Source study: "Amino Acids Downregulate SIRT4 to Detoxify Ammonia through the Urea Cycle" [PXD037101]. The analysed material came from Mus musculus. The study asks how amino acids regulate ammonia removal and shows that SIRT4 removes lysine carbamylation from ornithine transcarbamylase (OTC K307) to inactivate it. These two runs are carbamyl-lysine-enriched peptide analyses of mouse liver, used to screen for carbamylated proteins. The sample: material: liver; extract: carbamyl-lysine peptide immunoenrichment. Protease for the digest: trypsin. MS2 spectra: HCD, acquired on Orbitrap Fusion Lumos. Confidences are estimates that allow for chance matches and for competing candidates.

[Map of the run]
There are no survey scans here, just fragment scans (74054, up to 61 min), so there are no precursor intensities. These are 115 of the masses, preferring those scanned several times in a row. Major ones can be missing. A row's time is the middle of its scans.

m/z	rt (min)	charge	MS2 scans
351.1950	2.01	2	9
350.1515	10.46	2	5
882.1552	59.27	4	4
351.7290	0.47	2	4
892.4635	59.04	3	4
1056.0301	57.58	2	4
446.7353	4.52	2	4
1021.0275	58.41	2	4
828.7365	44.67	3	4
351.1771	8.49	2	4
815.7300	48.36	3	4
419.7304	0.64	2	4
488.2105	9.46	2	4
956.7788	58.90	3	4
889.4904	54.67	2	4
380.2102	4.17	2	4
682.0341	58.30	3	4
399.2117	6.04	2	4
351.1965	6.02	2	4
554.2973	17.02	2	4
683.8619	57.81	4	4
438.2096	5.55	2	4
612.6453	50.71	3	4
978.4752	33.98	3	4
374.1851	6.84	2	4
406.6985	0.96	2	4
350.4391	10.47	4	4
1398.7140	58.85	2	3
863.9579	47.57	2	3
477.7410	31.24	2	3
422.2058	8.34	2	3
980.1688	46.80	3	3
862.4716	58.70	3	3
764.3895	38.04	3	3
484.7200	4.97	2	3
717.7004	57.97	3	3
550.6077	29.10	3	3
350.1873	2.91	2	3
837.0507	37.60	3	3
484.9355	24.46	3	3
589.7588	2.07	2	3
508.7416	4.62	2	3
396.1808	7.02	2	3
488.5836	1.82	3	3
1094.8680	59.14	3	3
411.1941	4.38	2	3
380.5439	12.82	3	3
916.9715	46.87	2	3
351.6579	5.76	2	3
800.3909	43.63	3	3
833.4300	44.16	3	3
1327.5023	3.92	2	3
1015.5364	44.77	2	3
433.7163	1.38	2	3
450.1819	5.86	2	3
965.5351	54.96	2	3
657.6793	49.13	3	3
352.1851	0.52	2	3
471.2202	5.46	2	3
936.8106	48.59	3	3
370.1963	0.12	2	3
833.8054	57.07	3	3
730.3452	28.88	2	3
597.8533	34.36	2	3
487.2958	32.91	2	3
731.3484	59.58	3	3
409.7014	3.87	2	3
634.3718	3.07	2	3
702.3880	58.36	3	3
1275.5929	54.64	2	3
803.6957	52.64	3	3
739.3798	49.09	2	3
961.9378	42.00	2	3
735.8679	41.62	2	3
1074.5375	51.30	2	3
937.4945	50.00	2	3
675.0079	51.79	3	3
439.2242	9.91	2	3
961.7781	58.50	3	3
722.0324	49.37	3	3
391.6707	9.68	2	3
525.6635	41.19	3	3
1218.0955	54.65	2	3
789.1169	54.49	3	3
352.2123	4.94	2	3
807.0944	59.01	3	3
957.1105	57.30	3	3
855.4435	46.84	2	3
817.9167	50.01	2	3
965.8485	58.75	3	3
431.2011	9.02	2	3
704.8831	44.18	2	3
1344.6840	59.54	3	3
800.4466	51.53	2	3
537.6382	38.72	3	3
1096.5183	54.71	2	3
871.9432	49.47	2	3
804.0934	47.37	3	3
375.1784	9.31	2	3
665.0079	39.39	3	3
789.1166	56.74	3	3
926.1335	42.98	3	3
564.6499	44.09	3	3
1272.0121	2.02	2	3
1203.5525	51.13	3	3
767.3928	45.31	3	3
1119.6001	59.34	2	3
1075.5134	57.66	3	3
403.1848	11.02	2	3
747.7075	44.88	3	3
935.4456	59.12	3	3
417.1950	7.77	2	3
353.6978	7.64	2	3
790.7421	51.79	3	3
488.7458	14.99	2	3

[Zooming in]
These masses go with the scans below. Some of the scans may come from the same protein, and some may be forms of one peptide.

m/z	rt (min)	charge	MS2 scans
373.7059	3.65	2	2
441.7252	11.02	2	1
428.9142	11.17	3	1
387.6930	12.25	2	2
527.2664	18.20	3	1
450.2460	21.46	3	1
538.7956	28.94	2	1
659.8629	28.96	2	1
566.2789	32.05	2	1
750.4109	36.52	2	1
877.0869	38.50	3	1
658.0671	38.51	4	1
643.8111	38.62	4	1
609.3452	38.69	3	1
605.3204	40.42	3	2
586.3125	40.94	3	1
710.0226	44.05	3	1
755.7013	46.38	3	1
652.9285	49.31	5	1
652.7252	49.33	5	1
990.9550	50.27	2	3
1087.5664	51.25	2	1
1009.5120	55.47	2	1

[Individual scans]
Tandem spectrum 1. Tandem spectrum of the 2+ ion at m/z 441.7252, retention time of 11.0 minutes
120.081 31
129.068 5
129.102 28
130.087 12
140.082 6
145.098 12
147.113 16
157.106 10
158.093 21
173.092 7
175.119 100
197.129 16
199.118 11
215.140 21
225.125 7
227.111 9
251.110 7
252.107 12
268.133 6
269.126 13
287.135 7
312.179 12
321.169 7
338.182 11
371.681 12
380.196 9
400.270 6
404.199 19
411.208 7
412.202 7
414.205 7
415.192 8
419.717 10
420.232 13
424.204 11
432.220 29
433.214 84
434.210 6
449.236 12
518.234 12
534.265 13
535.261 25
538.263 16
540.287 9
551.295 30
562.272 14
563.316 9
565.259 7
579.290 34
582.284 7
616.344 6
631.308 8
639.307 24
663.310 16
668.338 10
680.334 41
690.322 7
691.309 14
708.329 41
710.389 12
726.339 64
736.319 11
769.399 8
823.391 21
Shortlist:
1) RSTSFER (very high, 99%)
Protein: Band 4.1-like protein 5 (Epb41l5, Q8BGS1)
Peak annotations:
175.119  y1
433.214  prec-NH3 2+
726.339  y6
708.329  b6
680.334  a6
579.290  b5
120.081  imm(F)
551.295  a5
432.220  b4
639.307  y5
158.093  y1-NH3
538.263  y4
691.309  b6-NH3
227.111  b2-NH3
415.192  b4-NH3
690.322  b6-H2O
287.135  y2-NH3
414.205  b4-H2O
434.210  y3-NH3

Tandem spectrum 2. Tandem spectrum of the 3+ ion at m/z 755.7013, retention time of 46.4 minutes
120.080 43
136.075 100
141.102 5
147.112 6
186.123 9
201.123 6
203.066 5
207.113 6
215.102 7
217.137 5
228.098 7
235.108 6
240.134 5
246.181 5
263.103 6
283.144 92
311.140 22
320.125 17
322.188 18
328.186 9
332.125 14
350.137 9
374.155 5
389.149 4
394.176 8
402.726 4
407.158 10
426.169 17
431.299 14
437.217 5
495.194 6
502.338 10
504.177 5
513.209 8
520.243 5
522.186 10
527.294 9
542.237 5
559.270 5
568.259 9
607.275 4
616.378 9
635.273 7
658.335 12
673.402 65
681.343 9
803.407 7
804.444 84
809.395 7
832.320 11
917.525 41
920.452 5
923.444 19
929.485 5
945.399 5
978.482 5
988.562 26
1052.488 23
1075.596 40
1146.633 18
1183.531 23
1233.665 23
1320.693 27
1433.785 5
Shortlist:
1) YFDSFGDLSSASAIMGNAK(cam)VK (high, 90%)
Protein: Beta-globin (Hbb-bs, A8DUK4)
Peak annotations:
136.075  imm(Y)
283.144  a2
804.444  y7
673.402  y6
120.080  imm(F)
917.525  y8
1075.596  y10
1320.693  y13
988.562  y9
1233.665  y12
311.140  b2
1146.633  y11
426.169  b3
320.125  int(FGD)
431.299  y3
332.125  int(FDS-H2O)
832.320  b7
502.338  y4
407.158  int(DSFG)
616.378  y5
350.137  int(FDS)
803.407  y16 2+
495.194  b4-H2O
147.112  y1
207.113  int(SF-CO)
201.123  int(LS)
235.108  int(SF)
263.103  int(FD)
945.399  b8
246.181  y2
1433.785  y14
203.066  int(DS)
402.726  y7 2+

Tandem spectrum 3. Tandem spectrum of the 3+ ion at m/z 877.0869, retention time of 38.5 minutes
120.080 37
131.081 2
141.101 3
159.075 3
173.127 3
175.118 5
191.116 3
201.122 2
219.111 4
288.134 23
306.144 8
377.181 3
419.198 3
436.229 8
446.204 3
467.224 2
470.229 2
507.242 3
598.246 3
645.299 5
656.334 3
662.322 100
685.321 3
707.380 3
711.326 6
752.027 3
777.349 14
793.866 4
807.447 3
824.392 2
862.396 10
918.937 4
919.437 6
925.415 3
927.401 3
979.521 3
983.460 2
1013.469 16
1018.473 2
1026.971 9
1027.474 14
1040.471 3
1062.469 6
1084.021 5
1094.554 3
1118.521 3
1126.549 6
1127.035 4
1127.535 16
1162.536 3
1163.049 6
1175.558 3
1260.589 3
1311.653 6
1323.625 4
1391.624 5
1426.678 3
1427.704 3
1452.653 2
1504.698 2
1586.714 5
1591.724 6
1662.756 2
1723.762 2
Shortlist:
1) GTFASLSELHC(cam)DK(cam)LHVDPENFR (high, 90%)
Protein: Beta-globin (Hbb-bs, A8DUK4) (or a close relative)
Peak annotations:
662.322  y5
120.080  imm(F)
288.134  b3-H2O
1013.469  y8
777.349  y6
1027.474  y16 2+ isotope
862.396  y13 2+
1026.971  y16 2+
306.144  b3
436.229  y3
919.437  y14 2+ isotope
1311.653  y10
1126.549  y9
1586.714  y12
175.118  y1
645.299  y5-NH3
918.937  y14 2+
1127.035  y18 2+
793.866  y12 2+
219.111  int(FA)
507.242  y8 2+
1118.521  y18-NH3 2+
1426.678  y11
419.198  y3-NH3
1162.536  y19 2+
377.181  b4
446.204  b5-H2O
173.127  int(SL-CO)
191.116  int(FA-CO)
656.334  y10 2+
159.075  b2
1723.762  y13
201.122  int(SL)
467.224  int(SELH)
131.081  a2
824.392  y20 3+
983.460  y15 2+
1018.473  y16-NH3 2+

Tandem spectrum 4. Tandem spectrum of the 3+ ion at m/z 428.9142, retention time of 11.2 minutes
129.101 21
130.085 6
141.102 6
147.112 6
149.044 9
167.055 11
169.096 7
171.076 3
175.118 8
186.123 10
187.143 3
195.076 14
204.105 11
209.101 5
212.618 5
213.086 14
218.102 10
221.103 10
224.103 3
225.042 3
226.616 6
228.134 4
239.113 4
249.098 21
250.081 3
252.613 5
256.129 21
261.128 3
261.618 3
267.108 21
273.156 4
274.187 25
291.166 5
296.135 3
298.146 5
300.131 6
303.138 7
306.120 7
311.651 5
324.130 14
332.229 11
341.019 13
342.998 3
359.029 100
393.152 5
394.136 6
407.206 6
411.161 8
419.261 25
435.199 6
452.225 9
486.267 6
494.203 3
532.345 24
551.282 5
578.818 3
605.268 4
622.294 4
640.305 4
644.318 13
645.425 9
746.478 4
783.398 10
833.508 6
Shortlist:
1) KDAHSTLLSK(cam)K (high, 90%)
Protein: Protein NipSnap homolog 1 (Nipsnap1, O55125)
Peak annotations:
419.261  y3
532.345  y4
129.101  y1-H2O
324.130  int(DAH)
332.229  y2
218.102  b4-NH3 2+
452.225  b4
645.425  y5
411.161  int(DAHS)
147.112  y1
435.199  b4-NH3
833.508  y7
226.616  b4 2+
130.085  y1-NH3
311.651  b6-H2O 2+
746.478  y6
640.305  b6
622.294  b6-H2O
261.128  b5-H2O 2+
578.818  y10 2+
261.618  b5-NH3 2+
296.135  int(AHS)

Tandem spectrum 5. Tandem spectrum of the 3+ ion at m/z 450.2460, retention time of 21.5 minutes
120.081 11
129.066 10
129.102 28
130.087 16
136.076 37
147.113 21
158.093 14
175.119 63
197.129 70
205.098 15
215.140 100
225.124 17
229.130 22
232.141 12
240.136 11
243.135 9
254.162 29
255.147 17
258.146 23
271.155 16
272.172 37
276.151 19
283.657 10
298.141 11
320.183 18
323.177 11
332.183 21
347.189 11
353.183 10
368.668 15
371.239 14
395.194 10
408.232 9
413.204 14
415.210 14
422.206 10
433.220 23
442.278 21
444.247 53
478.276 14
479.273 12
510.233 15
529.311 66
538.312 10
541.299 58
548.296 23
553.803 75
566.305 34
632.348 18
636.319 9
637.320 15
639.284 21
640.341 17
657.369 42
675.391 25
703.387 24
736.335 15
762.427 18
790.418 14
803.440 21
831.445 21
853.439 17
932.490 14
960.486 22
Shortlist:
1) ELPRPGASPPAEK (very high, 99%)
Protein: GTP cyclohydrolase 1 (Gch1, Q05915)
Peak annotations:
215.140  a2
553.803  y11 2+
541.299  y5
444.247  y4
566.305  int(PRPGAS)
129.102  y1-H2O
703.387  b7-H2O
258.146  y2-H2O
147.113  y1
276.151  y2
632.348  b6-H2O
225.124  b2-H2O
853.439  y9
130.087  y1-NH3
271.155  y5 2+
790.418  b8-H2O
478.276  b4-H2O
479.273  int(PRPGA)
298.141  int(PAE)
240.136  b4-NH3 2+
347.189  y3
395.194  int(PPAE)
353.183  int(ASPP)
243.135  b2

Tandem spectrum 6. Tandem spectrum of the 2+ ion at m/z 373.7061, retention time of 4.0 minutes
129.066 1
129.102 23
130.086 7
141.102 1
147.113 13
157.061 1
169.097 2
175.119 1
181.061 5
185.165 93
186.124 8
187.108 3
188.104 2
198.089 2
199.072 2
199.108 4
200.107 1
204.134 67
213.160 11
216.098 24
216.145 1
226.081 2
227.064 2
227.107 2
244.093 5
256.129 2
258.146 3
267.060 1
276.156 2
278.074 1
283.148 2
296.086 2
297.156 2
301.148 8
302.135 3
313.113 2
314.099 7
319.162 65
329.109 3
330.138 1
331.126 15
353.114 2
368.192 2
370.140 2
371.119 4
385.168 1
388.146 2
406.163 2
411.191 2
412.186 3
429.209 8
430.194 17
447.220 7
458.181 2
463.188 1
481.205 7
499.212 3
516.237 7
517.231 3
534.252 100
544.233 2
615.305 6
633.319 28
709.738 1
Shortlist:
1) LVSQDGK (very high, 99%)
Protein: Nucleolin (Ncl, P09405)
Peak annotations:
534.252  y5
185.165  a2
204.134  y2
319.162  y3
633.319  y6
216.098  int(SQ)
129.102  y1-H2O
430.194  y4-NH3
331.126  int(SQD)
147.113  y1
213.160  b2
301.148  y3-H2O
186.124  y2-H2O
429.209  y4-H2O
516.237  y5-H2O
447.220  y4
130.086  y1-NH3
615.305  y6-H2O
244.093  int(QD)
187.108  y2-NH3
517.231  y5-NH3
302.135  y3-NH3
388.146  int(SQDG)
198.089  int(SQ-H2O)
313.113  int(SQD-H2O)
188.104  int(SQ-CO)

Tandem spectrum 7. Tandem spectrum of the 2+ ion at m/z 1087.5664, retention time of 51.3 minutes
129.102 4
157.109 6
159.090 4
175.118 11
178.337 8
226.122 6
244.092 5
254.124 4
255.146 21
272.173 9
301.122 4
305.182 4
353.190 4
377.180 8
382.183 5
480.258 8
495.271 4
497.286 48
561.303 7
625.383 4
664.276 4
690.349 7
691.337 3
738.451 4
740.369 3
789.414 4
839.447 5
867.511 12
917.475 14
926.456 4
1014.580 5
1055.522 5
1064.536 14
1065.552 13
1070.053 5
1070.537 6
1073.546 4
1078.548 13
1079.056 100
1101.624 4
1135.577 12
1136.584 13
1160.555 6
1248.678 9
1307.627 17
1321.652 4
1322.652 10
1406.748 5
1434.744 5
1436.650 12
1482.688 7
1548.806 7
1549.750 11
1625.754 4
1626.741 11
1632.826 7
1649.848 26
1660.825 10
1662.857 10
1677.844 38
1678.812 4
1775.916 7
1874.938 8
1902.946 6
Shortlist:
1) RNQLLLEFSFWNEPQPR (very high, 99%)
Protein: Protein NipSnap homolog 1 (Nipsnap1, O55125)
Peak annotations:
1079.056  prec-NH3 2+
497.286  y4
1677.844  b13
1649.848  a13
255.146  y2-NH3
1307.627  y10
1078.548  prec-H2O 2+
867.511  b7
1436.650  y11
175.118  y1
1549.750  y12
1662.857  y13
1660.825  b13-NH3
272.173  y2
1248.678  b10
480.258  y4-NH3
1548.806  b12
1775.916  y14
157.109  y1-H2O
1160.555  y9
1902.946  b15
1434.744  b11
1055.522  y8-H2O
1014.580  b8
382.183  b3-NH3
926.456  y7
625.383  b5
159.090  imm(W)
254.124  b2-NH3
738.451  b6
495.271  b4-NH3
1101.624  b9
740.369  y6
Further peaks fit a co-eluting peptide: DQGSC(cam)GSC(cam)WAFGAVEAISDR [z=2] - b2 244.092, y3 377.180, y5 561.303, y6 690.349, y7 789.414, y9 917.475, y10 1064.536, y11 1135.577, y12 1321.652, y15 1625.754

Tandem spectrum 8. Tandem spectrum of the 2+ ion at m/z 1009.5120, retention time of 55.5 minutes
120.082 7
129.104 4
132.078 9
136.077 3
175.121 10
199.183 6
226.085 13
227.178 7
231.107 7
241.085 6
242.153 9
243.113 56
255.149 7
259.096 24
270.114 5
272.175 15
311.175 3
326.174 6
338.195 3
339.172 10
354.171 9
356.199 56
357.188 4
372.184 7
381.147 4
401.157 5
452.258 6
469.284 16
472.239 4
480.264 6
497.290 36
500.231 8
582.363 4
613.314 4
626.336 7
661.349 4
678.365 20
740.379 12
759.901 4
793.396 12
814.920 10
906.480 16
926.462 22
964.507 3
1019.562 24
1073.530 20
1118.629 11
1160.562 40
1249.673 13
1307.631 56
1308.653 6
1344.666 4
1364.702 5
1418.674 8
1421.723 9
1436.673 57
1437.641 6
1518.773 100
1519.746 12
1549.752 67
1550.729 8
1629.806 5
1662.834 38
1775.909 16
Relative to scan 7, the neutral mass is about 156.11 Da lighter. The peaks in common include that scan's y6, y7, y9, y10, y11, y12, y13 and y14. Moved by the same mass: that scan's b5 to 469.284 (b4 here).
Shortlist:
1) NQLLLEFSFWNEPQPR (very high, 99%)
Protein: Protein NipSnap homolog 1 (Nipsnap1, O55125)
Peak annotations:
1549.752  y12
1436.673  y11
356.199  b3
1307.631  y10
243.113  b2
1160.562  y9
1662.834  y13
497.290  y4
926.462  y7
1073.530  y8
469.284  b4
1775.909  y14
272.175  y2
226.085  b2-NH3
740.379  y6
175.121  y1
339.172  b3-NH3
242.153  int(QL)
1418.674  y11-H2O
626.336  y5
227.178  int(LL)
120.082  imm(F)
255.149  y2-NH3
452.258  b4-NH3
199.183  int(LL-CO)
480.264  y4-NH3
582.363  b5

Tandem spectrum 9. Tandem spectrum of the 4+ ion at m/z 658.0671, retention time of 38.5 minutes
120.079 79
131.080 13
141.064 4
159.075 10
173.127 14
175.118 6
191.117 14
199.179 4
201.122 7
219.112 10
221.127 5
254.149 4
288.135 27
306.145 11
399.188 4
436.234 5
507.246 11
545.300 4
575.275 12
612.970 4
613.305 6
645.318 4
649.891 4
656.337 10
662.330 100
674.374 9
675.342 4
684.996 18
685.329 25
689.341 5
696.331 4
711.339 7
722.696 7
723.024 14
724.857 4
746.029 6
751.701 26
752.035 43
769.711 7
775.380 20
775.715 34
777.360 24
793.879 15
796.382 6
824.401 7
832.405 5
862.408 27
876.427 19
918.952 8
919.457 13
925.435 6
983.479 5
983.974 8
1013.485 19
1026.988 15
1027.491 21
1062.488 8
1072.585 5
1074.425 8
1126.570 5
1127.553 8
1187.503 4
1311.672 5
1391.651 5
Same neutral mass as scan 3, at another charge and at about the same time. The peaks in common include that scan's y9, y10, y12 2+, y13 2+, y14 2+, y15 2+, y16 2+ and y20 3+.
Shortlist:
1) GTFASLSELHC(cam)DK(cam)LHVDPENFR (high, 90%)
Protein: Beta-globin (Hbb-bs, A8DUK4) (or a close relative)
Peak annotations:
662.330  y5
120.079  imm(F)
752.035  y18 3+ isotope
775.715  y19 3+ isotope
288.135  b3-H2O
862.408  y13 2+
751.701  y18 3+
685.329  y16 3+ isotope
777.360  y6
1027.491  y16 2+ isotope
775.380  y19 3+
1013.485  y8
876.427  y7
684.996  y16 3+
793.879  y12 2+
1026.988  y16 2+
723.024  y17 3+ isotope
919.457  y14 2+ isotope
131.080  a2
575.275  y13 3+
507.246  y8 2+
306.145  b3
159.075  b2
918.952  y14 2+
983.974  y15 2+ isotope
824.401  y20 3+
722.696  y17 3+
175.118  y1
613.305  y14 3+ isotope
436.234  y3
983.479  y15 2+
1126.570  y9
1311.672  y10
141.064  b2-H2O
612.970  y14 3+

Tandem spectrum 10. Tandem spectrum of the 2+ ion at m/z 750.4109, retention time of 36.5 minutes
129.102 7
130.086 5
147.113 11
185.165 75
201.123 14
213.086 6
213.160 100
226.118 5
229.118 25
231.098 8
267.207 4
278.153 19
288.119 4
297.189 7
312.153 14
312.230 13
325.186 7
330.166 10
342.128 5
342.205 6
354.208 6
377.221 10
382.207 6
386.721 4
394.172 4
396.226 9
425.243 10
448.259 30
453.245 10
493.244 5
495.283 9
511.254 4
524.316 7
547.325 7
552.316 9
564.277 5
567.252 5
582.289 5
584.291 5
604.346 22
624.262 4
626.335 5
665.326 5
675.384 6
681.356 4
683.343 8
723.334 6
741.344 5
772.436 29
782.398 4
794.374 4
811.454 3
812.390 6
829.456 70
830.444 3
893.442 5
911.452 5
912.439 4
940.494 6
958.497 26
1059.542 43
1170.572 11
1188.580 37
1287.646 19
Shortlist:
1) VLVETEGPAGVAVMK (very high, 99%)
Protein: Enoyl-CoA delta isomerase 1, mitochondrial (Eci1, P42125)
Peak annotations:
213.160  b2
185.165  a2
829.456  y9
1059.542  y11
1188.580  y12
448.259  y4
772.436  y8
958.497  y10
229.118  int(VE)
604.346  y6
1287.646  y13
278.153  y2
201.123  int(VE-CO)
312.153  int(VET-H2O)
312.230  b3
1170.572  y12-H2O
147.113  y1
330.166  int(VET)
377.221  y3
396.226  int(PAGVA)
231.098  int(ET)
129.102  y1-H2O
325.186  int(PAGV)
547.325  y5
213.086  int(ET-H2O)
675.384  y7
940.494  y10-H2O
226.118  int(GPA)
130.086  y1-NH3
288.119  int(TEG)
386.721  y8 2+

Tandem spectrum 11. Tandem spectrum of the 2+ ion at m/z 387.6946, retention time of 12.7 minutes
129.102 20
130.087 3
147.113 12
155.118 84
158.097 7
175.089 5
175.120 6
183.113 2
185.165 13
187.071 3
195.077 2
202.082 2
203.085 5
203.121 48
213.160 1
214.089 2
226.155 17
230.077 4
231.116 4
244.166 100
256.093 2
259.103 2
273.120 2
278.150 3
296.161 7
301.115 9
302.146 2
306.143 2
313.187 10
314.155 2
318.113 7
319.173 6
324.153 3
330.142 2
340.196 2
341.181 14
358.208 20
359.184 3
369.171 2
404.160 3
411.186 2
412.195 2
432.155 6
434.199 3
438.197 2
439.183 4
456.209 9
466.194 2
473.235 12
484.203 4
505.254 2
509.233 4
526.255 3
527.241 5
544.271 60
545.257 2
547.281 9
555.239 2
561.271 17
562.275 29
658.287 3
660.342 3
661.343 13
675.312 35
Shortlist:
1) VMADNPK (very high, 99%)
Protein: Enoyl-CoA delta isomerase 1, mitochondrial (Eci1, P42125)
Peak annotations:
244.166  y2
544.271  y5
203.121  a2
675.312  y6
358.208  y3
129.102  y1-H2O
226.155  y2-H2O
341.181  y3-NH3
147.113  y1
473.235  y4
301.115  int(ADN)
456.209  y4-NH3
318.113  int(MAD)
432.155  int(MADN)
527.241  y5-NH3
203.085  int(MA)
175.089  int(MA-CO)
231.116  b2
230.077  int(DN)
187.071  int(AD)
130.087  y1-NH3
658.287  y6-NH3
202.082  int(DN-CO)
340.196  y3-H2O

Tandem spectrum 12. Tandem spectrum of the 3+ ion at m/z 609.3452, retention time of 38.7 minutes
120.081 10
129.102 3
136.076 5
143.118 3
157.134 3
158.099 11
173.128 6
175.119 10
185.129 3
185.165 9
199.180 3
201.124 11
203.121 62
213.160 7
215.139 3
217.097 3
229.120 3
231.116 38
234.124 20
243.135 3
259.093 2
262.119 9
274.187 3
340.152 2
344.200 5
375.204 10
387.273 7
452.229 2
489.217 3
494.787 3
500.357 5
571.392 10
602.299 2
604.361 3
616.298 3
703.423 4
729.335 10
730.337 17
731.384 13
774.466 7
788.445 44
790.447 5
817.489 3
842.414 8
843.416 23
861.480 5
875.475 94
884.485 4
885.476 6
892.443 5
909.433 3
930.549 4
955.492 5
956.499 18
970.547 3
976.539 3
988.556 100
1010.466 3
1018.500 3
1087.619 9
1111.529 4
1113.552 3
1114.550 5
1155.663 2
Shortlist:
1) VLVETEGPAGVAVMK(cam)LR (very low, 35%)
2) another sequence or form (moderate, 65%)
Protein: Enoyl-CoA delta isomerase 1, mitochondrial (Eci1, P42125), if the peptide is right
Peak annotations:
175.119  y1
185.165  a2
774.466  y6
213.160  b2
703.423  y5
930.549  y8
604.361  y4
1155.663  y11

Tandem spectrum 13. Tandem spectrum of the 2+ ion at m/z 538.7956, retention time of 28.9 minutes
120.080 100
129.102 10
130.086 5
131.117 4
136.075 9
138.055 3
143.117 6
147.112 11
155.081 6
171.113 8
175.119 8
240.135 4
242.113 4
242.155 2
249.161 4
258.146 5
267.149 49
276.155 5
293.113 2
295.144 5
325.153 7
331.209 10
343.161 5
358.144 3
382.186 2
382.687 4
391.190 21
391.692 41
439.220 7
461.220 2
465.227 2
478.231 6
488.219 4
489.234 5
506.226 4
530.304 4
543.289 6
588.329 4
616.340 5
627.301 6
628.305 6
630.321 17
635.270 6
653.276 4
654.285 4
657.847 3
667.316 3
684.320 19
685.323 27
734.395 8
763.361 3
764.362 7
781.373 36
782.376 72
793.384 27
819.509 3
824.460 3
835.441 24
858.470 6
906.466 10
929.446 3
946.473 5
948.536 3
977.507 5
Shortlist:
1) VAIYSPDGVR (high, 85%)
2) IQTGFNQLR (very low, 10%)
Another sequence also explains some of the peaks.
Peak annotations under the best match:
793.384  y7
630.321  y6
331.209  y3
906.466  y8
136.075  imm(Y)
175.119  y1
171.113  b2
543.289  y5
143.117  a2
977.507  y9
Further peaks fit a co-eluting peptide: FFPGSTYEK [z=2] - y1 147.112, y2 276.155, b2 295.144, y3 439.220, y5 627.301, y6 684.320, y7 781.373

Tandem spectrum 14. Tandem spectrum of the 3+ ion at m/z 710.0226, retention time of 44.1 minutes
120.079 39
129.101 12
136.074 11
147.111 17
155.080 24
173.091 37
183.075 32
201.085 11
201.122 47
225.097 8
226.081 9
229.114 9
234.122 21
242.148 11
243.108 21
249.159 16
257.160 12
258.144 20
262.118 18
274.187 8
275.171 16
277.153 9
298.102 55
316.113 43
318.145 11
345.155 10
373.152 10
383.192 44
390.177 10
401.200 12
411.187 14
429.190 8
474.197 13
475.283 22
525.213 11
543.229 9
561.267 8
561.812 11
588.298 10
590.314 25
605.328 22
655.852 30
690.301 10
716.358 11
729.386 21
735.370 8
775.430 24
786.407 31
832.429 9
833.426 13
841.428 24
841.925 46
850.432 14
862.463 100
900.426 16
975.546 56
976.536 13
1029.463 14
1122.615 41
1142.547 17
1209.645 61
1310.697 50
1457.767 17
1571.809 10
Shortlist:
1) EADIQNFTSFISK(cam)DSIQK (moderate, 75%)
2) another sequence or form (very low, 25%)
Protein: Enoyl-CoA delta isomerase 1, mitochondrial (Eci1, P42125), if the peptide is right
Peak annotations:
862.463  y7
1209.645  y10
975.546  y8
298.102  b3-H2O
1310.697  y11
201.122  int(IS)
841.925  y14-NH3 2+
316.113  b3
1122.615  y9
120.079  imm(F)
173.091  a2
183.075  b2-H2O
786.407  y13 2+
655.852  y11 2+
590.314  y5
775.430  y6
841.428  y14-H2O 2+
605.328  y10 2+
475.283  y4
729.386  y12 2+
234.122  int(NF-CO)
243.108  int(QN)
258.144  y2-NH3
262.118  int(NF)
147.111  y1
1457.767  y12
275.171  y2
411.187  b4-H2O
850.432  y14 2+
257.160  y2-H2O
129.101  y1-H2O
242.148  int(IQ)
561.812  y9 2+
201.085  b2
1571.809  y13
390.177  int(QNF)

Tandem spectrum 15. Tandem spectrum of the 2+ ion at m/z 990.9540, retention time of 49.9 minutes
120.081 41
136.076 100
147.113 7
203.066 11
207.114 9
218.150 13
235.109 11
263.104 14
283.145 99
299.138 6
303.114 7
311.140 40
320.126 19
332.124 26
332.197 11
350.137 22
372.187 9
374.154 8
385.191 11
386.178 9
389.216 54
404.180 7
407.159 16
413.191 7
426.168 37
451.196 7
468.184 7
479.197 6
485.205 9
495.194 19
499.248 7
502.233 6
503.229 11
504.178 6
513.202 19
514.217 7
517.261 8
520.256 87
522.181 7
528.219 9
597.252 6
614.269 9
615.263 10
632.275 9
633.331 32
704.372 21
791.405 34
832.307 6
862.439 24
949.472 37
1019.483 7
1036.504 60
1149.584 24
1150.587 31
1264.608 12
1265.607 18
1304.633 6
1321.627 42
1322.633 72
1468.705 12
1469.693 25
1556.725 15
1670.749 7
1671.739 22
Relative to scan 2, the neutral mass is about 284.19 Da lighter. The peaks in common include scan 2's b2, b3, b7 and y1. Moved by the same mass: that scan's y4 to 218.150 (y2 here), y5 to 332.197 (y3 here), y6 to 389.216 (y4 here), y7 to 520.256 (y5 here), y8 to 633.331 (y6 here).
Shortlist:
1) YFDSFGDLSSASAIMGNAK (very high, 99%)
Protein: Beta-globin (Hbb-bs, A8DUK4)
Peak annotations:
136.076  imm(Y)
283.145  a2
520.256  y5
1036.504  y11
389.216  y4
1321.627  y14
120.081  imm(F)
311.140  b2
949.472  y10
426.168  b3
791.405  y8
633.331  y6
1150.587  y12 isotope
862.439  y9
1149.584  y12
704.372  y7
495.194  b4-H2O
513.202  b4
320.126  int(FGD)
1265.607  y13 isotope
263.104  int(FD)
218.150  y2
1264.608  y13
1468.705  y15
503.229  y5-NH3
203.066  int(DS)
235.109  int(SF)
332.197  y3
372.187  y4-NH3
207.114  int(SF-CO)
1670.749  y17
147.113  y1
1019.483  y11-NH3
832.307  b7
1304.633  y14-NH3

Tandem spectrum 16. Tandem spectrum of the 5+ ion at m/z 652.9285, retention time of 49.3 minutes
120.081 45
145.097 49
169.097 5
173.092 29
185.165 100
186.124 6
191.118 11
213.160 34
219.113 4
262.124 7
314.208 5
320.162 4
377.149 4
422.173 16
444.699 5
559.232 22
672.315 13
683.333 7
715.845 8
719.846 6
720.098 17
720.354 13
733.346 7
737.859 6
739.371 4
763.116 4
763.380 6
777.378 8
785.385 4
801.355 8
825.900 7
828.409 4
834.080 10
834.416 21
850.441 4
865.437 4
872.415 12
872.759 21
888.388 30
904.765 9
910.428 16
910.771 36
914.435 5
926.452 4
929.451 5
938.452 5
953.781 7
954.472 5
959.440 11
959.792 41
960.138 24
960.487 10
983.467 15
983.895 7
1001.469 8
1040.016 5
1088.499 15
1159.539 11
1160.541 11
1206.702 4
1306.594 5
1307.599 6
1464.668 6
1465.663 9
Shortlist:
1) VITAFNDDLNHLDSLKGTFASLSELHC(cam)DK (high, 90%)
Protein: a variant or close relative of Beta-globin (Hbb-bs, A8DUK4)
Peak annotations:
185.165  a2
145.097  int(TA-CO)
120.081  imm(F)
213.160  b2
888.388  y7
173.092  int(TA)
559.232  y4
834.416  y22 3+ isotope
422.173  y3
910.428  y24 3+
1088.499  y9
983.467  y8-H2O
672.315  y5
872.415  y23 3+
1160.541  y10 isotope
959.440  y25 3+
191.118  int(AF-CO)
1159.539  y10
834.080  y22 3+
1465.663  y26-NH3 2+
801.355  y6
1001.469  y8
825.900  b15-H2O 2+
186.124  int(KG)
1464.668  y13
1307.599  y11 isotope
444.699  y7 2+
314.208  b3
1306.594  y11
954.472  y17 2+
219.113  int(AF)
320.162  int(TAF)

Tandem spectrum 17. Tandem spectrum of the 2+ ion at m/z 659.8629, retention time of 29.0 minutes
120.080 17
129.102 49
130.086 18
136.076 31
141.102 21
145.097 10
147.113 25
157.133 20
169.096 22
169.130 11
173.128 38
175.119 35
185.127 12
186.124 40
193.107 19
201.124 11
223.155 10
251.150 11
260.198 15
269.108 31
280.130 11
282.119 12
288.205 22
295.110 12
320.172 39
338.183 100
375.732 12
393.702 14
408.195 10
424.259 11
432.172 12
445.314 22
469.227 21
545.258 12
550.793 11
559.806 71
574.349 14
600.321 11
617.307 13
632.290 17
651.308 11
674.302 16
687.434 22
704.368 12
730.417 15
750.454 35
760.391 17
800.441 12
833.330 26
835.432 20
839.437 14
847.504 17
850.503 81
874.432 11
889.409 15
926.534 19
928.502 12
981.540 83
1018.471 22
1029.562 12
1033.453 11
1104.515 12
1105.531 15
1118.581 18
Shortlist:
1) SLHMYLEK(cam)LK (moderate, 75%)
2) another sequence or form (very low, 25%)
Protein: Enoyl-CoA delta isomerase 1, mitochondrial (Eci1, P42125), if the peptide is right
Peak annotations:
338.183  b3
981.540  y7
850.503  y6
559.806  y8 2+
129.102  y1-H2O
320.172  b3-H2O
173.128  a2
136.076  imm(Y)
269.108  int(HM)
147.113  y1
687.434  y5
445.314  y3
469.227  b4
130.086  y1-NH3
632.290  b5
260.198  y2
574.349  y4
295.110  int(MY)
545.258  int(LHMY)
432.172  int(HMY)
201.124  b2
251.150  int(LH)
550.793  y8-H2O 2+
408.195  int(MYL)
223.155  int(LH-CO)

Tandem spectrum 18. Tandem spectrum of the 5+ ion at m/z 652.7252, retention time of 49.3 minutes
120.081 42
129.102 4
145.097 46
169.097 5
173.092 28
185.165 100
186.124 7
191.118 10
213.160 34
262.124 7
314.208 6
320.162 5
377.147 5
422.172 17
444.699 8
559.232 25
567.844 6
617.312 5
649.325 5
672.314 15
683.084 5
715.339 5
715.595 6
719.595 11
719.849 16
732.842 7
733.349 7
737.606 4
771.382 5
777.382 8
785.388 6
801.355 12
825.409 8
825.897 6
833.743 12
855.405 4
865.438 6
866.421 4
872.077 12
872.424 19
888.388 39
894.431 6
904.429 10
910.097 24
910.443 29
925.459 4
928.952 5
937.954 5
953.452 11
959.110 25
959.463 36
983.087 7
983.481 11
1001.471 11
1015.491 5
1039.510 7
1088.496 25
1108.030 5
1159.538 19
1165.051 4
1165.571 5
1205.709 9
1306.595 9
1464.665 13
Shortlist:
1) VITAFNDGLNHLDSLK(cam)GTFASLSELHC(cam)DK (moderate, 75%)
2) another sequence or form (very low, 25%)
Protein: Beta-globin (Hbb-bs, A8DUK4), if the peptide is right
Peak annotations:
185.165  a2
145.097  int(TA-CO)
120.081  imm(F)
888.388  y7
213.160  b2
173.092  int(TA)
559.232  y4
959.110  y25 3+
1088.496  y9
910.097  y24 3+
1159.538  y10
422.172  y3
672.314  y5
1464.665  y13
872.077  y23 3+
833.743  y22 3+
801.355  y6
1001.471  y8
983.481  y8-H2O
1306.595  y11
825.409  y14 2+
444.699  y7 2+
1039.510  y18 2+
733.349  y13 2+ isotope
732.842  y13 2+
314.208  b3
649.325  prec-NH3 5+
1108.030  y19 2+
320.162  int(TAF)
377.147  int(FND)
617.312  y16 3+
1165.571  b11-NH3
925.459  y16 2+
1165.051  y20 2+
129.102  y1-H2O

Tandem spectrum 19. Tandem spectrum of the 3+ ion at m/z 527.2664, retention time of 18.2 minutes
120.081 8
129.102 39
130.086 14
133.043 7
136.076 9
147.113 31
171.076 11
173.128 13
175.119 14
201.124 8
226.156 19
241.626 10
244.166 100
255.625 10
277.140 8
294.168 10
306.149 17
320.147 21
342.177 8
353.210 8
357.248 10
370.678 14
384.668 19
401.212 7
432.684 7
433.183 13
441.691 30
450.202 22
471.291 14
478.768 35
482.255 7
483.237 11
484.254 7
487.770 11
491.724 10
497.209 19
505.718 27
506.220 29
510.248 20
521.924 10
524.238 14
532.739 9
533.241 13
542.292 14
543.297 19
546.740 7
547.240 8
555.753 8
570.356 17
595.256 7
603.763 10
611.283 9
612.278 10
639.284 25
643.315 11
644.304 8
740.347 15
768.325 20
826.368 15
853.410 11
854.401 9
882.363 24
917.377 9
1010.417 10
Shortlist:
1) HRSEEENQVNLPK (very high, 99%)
Protein: GTP cyclohydrolase 1 (Gch1, Q05915)
Peak annotations:
244.166  y2
129.102  y1-H2O
147.113  y1
441.691  b7 2+
506.220  b8 2+ isotope
505.718  b8 2+
639.284  b5
882.363  b7
320.147  b5 2+
768.325  b6
510.248  b4
226.156  y2-H2O
384.668  b6 2+
497.209  b8-NH3 2+
570.356  y5
130.086  y1-NH3
471.291  y4
433.183  b7-NH3 2+
603.763  b10-NH3 2+
255.625  b4 2+
294.168  b2
612.278  b10 2+
357.248  y3
1010.417  b8
277.140  b2-NH3
353.210  a3
547.240  b9-NH3 2+ isotope
342.177  int(NQV)
546.740  b9-NH3 2+
432.684  b7-H2O 2+

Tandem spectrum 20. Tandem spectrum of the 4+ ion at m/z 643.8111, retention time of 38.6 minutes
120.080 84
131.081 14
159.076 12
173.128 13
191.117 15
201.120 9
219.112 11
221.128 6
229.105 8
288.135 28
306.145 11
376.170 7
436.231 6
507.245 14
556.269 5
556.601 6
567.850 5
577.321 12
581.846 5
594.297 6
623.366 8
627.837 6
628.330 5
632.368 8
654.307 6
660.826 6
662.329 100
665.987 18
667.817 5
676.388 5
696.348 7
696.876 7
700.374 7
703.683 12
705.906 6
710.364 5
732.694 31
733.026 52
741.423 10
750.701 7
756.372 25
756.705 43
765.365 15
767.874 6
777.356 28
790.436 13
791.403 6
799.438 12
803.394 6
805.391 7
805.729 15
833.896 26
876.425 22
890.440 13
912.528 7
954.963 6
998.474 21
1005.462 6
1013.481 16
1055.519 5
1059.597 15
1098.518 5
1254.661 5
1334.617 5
Relative to scan 3, this peptide measures about 57.02 Da lighter. Recurring here: scan 3's b2, b3, y3, y5, y6, y8 and y8 2+. Moved by the same mass, divided by the ion's charge: that scan's y10 2+ to 627.837, y12 2+ to 765.365, y13 2+ to 833.896, y14 2+ to 890.440, y15 2+ to 954.963.
Shortlist:
1) GTFASLSELHC(cam)DKLHVDPENFR (very high, 99%)
Protein: Beta-globin (Hbb-bs, A8DUK4) (or a close relative)
Peak annotations:
662.329  y5
120.080  imm(F)
733.026  y18 3+ isotope
756.705  y19 3+ isotope
732.694  y18 3+
777.356  y6
288.135  b3-H2O
833.896  y13 2+
756.372  y19 3+
876.425  y7
998.474  y16 2+
665.987  y16 3+
1013.481  y8
191.117  int(FA-CO)
765.365  y12 2+
805.729  y20 3+ isotope
131.081  a2
507.245  y8 2+
890.440  y14 2+
159.076  b2
703.683  y17 3+
219.112  int(FA)
306.145  b3
805.391  y20 3+
436.231  y3
954.963  y15 2+
556.601  y13 3+ isotope
627.837  y10 2+
556.269  y13 3+
1098.518  y18 2+
1254.661  y10

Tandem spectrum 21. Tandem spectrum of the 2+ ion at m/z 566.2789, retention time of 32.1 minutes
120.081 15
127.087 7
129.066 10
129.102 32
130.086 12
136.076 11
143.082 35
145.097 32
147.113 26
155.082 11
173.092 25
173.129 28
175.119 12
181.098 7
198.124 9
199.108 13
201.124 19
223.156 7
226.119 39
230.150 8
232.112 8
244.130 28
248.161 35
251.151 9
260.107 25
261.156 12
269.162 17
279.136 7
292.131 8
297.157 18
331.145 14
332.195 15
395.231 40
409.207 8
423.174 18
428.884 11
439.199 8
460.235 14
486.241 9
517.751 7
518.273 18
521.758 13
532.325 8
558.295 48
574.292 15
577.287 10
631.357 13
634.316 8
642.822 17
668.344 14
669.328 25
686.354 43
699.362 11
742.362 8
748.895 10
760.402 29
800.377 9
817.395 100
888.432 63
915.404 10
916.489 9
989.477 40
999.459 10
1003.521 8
Shortlist:
1) AATAMQYFTK (very high, 99%)
Protein: GTP cyclohydrolase 1 (Gch1, Q05915)
Peak annotations:
817.395  y6
888.432  y7
558.295  y4
686.354  y5
395.231  y3
989.477  y8
226.119  b3-H2O
248.161  y2
143.082  b2
145.097  int(AT-CO)
129.102  y1-H2O
244.130  b3
147.113  y1
260.107  int(MQ)
669.328  y5-NH3
173.092  int(AT)
297.157  b4-H2O
423.174  int(MQY)
120.081  imm(F)
331.145  int(AMQ)
668.344  y5-H2O
521.758  y9-H2O 2+
130.086  y1-NH3
136.076  imm(Y)
155.082  int(AT-H2O)
486.241  y8-H2O 2+
232.112  int(MQ-CO)
439.199  int(QYF)
230.150  y2-H2O
292.131  int(QY)

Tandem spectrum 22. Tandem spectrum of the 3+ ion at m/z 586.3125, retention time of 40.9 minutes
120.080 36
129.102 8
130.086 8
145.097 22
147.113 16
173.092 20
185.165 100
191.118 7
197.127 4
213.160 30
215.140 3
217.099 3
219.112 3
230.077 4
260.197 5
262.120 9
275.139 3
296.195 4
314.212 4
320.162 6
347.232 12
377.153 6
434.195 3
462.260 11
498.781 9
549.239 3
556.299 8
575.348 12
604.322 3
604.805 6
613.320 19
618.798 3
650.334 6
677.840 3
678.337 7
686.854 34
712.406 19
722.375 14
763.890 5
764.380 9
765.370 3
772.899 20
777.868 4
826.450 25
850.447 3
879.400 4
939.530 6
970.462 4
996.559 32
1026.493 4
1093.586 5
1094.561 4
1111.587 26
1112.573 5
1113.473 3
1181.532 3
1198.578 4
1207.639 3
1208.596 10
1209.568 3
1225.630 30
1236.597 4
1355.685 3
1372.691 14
Shortlist:
1) VITAFNDGLNHLDSLK (very high, 99%)
Protein: Beta-globin (Hbb-bs, A8DUK4)
Peak annotations:
185.165  a2
120.080  imm(F)
686.854  y12 2+
996.559  y9
213.160  b2
1225.630  y11
1111.587  y10
826.450  y7
145.097  int(TA-CO)
173.092  int(TA)
772.899  y14 2+
712.406  y6
613.320  y11 2+
147.113  y1
722.375  y13 2+
1372.691  y12
347.232  y3
575.348  y5
462.260  y4
1208.596  y11-NH3
764.380  y14-NH3 2+
498.781  y9 2+
262.120  int(FN)
130.086  y1-NH3
129.102  y1-H2O
556.299  y10 2+
678.337  y12-NH3 2+
377.153  int(FND)
604.805  y11-NH3 2+
320.162  int(TAF)
939.530  y8
763.890  y14-H2O 2+
260.197  y2
1093.586  y10-H2O
296.195  b3-H2O
314.212  b3
1094.561  y10-NH3
215.140  int(IT)
1207.639  y11-H2O
677.840  y12-H2O 2+
1355.685  y12-NH3
604.322  y11-H2O 2+

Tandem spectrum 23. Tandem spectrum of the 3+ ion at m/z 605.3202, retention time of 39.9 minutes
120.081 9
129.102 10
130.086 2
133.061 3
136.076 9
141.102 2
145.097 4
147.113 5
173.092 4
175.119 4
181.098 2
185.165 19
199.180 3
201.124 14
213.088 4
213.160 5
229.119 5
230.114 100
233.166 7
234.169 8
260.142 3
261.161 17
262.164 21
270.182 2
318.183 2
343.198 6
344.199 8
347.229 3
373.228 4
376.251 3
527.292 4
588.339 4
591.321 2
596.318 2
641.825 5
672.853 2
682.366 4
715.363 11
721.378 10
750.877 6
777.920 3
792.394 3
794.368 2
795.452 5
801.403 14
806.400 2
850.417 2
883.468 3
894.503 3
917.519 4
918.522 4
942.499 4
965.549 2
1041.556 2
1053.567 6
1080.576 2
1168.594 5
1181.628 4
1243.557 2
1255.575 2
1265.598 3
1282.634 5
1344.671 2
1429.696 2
Relative to scan 22, the neutral mass is about 57.02 Da heavier. Recurring here: scan 22's b2, y1 and y3. Moved by the same mass, divided by the ion's charge: scan 22's y7 to 883.468, y9 to 1053.567, y9 2+ to 527.292, y10 to 1168.594, y11 to 1282.634.
Shortlist:
1) VITAFNDGLNH(cam)LDSLK (moderate, 65%)
2) VITAFNDGLNHLD(cam)SLK (very low, 10%)
3) another sequence or form (very low, 25%)
Same sequence; the site is what is uncertain.
Protein: Beta-globin (Hbb-bs, A8DUK4), if the peptide is right
Peak annotations under the best match:
185.165  a2
801.403  y14 2+
715.363  y12 2+
129.102  y1-H2O
120.081  imm(F)
1053.567  y9
750.877  y13 2+
147.113  y1
213.160  b2
641.825  y11 2+
1282.634  y11
1168.594  y10
527.292  y9 2+
347.229  y3
883.468  y7
792.394  y14-H2O 2+
1265.598  y11-NH3
1429.696  y12
130.086  y1-NH3

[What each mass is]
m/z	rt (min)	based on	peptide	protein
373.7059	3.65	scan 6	LVSQDGK	Ncl
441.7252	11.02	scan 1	RSTSFER	Epb41l5
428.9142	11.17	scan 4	KDAHSTLLSK(cam)K	Nipsnap1
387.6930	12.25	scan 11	VMADNPK	Eci1
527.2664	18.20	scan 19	HRSEEENQVNLPK	Gch1
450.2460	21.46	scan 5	ELPRPGASPPAEK	Gch1
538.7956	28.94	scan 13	VAIYSPDGVR	-
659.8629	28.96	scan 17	SLHMYLEK(cam)LK (uncertain)	Eci1, if the peptide is right
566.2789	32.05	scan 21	AATAMQYFTK	Gch1
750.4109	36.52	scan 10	VLVETEGPAGVAVMK	Eci1
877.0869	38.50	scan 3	GTFASLSELHC(cam)DK(cam)LHVDPENFR	Hbb-bs (or a close relative)
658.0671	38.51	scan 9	GTFASLSELHC(cam)DK(cam)LHVDPENFR	Hbb-bs (or a close relative)
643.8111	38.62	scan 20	GTFASLSELHC(cam)DKLHVDPENFR	Hbb-bs (or a close relative)
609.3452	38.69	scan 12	VLVETEGPAGVAVMK(cam)LR (only a guess)	Eci1, if the peptide is right
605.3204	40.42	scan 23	VITAFNDGLNH(cam)LDSLK (uncertain)	Hbb-bs, if the peptide is right
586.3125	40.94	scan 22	VITAFNDGLNHLDSLK	Hbb-bs
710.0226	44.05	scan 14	EADIQNFTSFISK(cam)DSIQK (uncertain)	Eci1, if the peptide is right
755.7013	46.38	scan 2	YFDSFGDLSSASAIMGNAK(cam)VK	Hbb-bs
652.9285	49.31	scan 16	VITAFNDDLNHLDSLKGTFASLSELHC(cam)DK	a variant or close relative of Hbb-bs
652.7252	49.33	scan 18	VITAFNDGLNHLDSLK(cam)GTFASLSELHC(cam)DK (uncertain)	Hbb-bs, if the peptide is right
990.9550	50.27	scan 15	YFDSFGDLSSASAIMGNAK	Hbb-bs
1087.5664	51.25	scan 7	RNQLLLEFSFWNEPQPR	Nipsnap1
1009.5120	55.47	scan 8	NQLLLEFSFWNEPQPR	Nipsnap1

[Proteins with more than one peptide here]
- Scans 2, 3, 9, 15, 16, 20 and 22: 5 peptides of Beta-globin (Hbb-bs, A8DUK4) or of its close relatives. Scans 18 and 23 may belong here too.
- Scans 4, 7 and 8: 3 peptides of Protein NipSnap homolog 1 (Nipsnap1, O55125). These scans cover residues 56-66 and 163-179 of its 284 residues.
- Scans 5, 19 and 21: 3 peptides of GTP cyclohydrolase 1 (Gch1, Q05915). These scans cover residues 17-29, 49-61 and 89-98 of its 241 residues.
- Scans 10 and 11: 2 peptides of Enoyl-CoA delta isomerase 1, mitochondrial (Eci1, P42125). These scans cover residues 34-48 and 152-158 of its 289 residues. Scans 12, 14 and 17 may belong here too.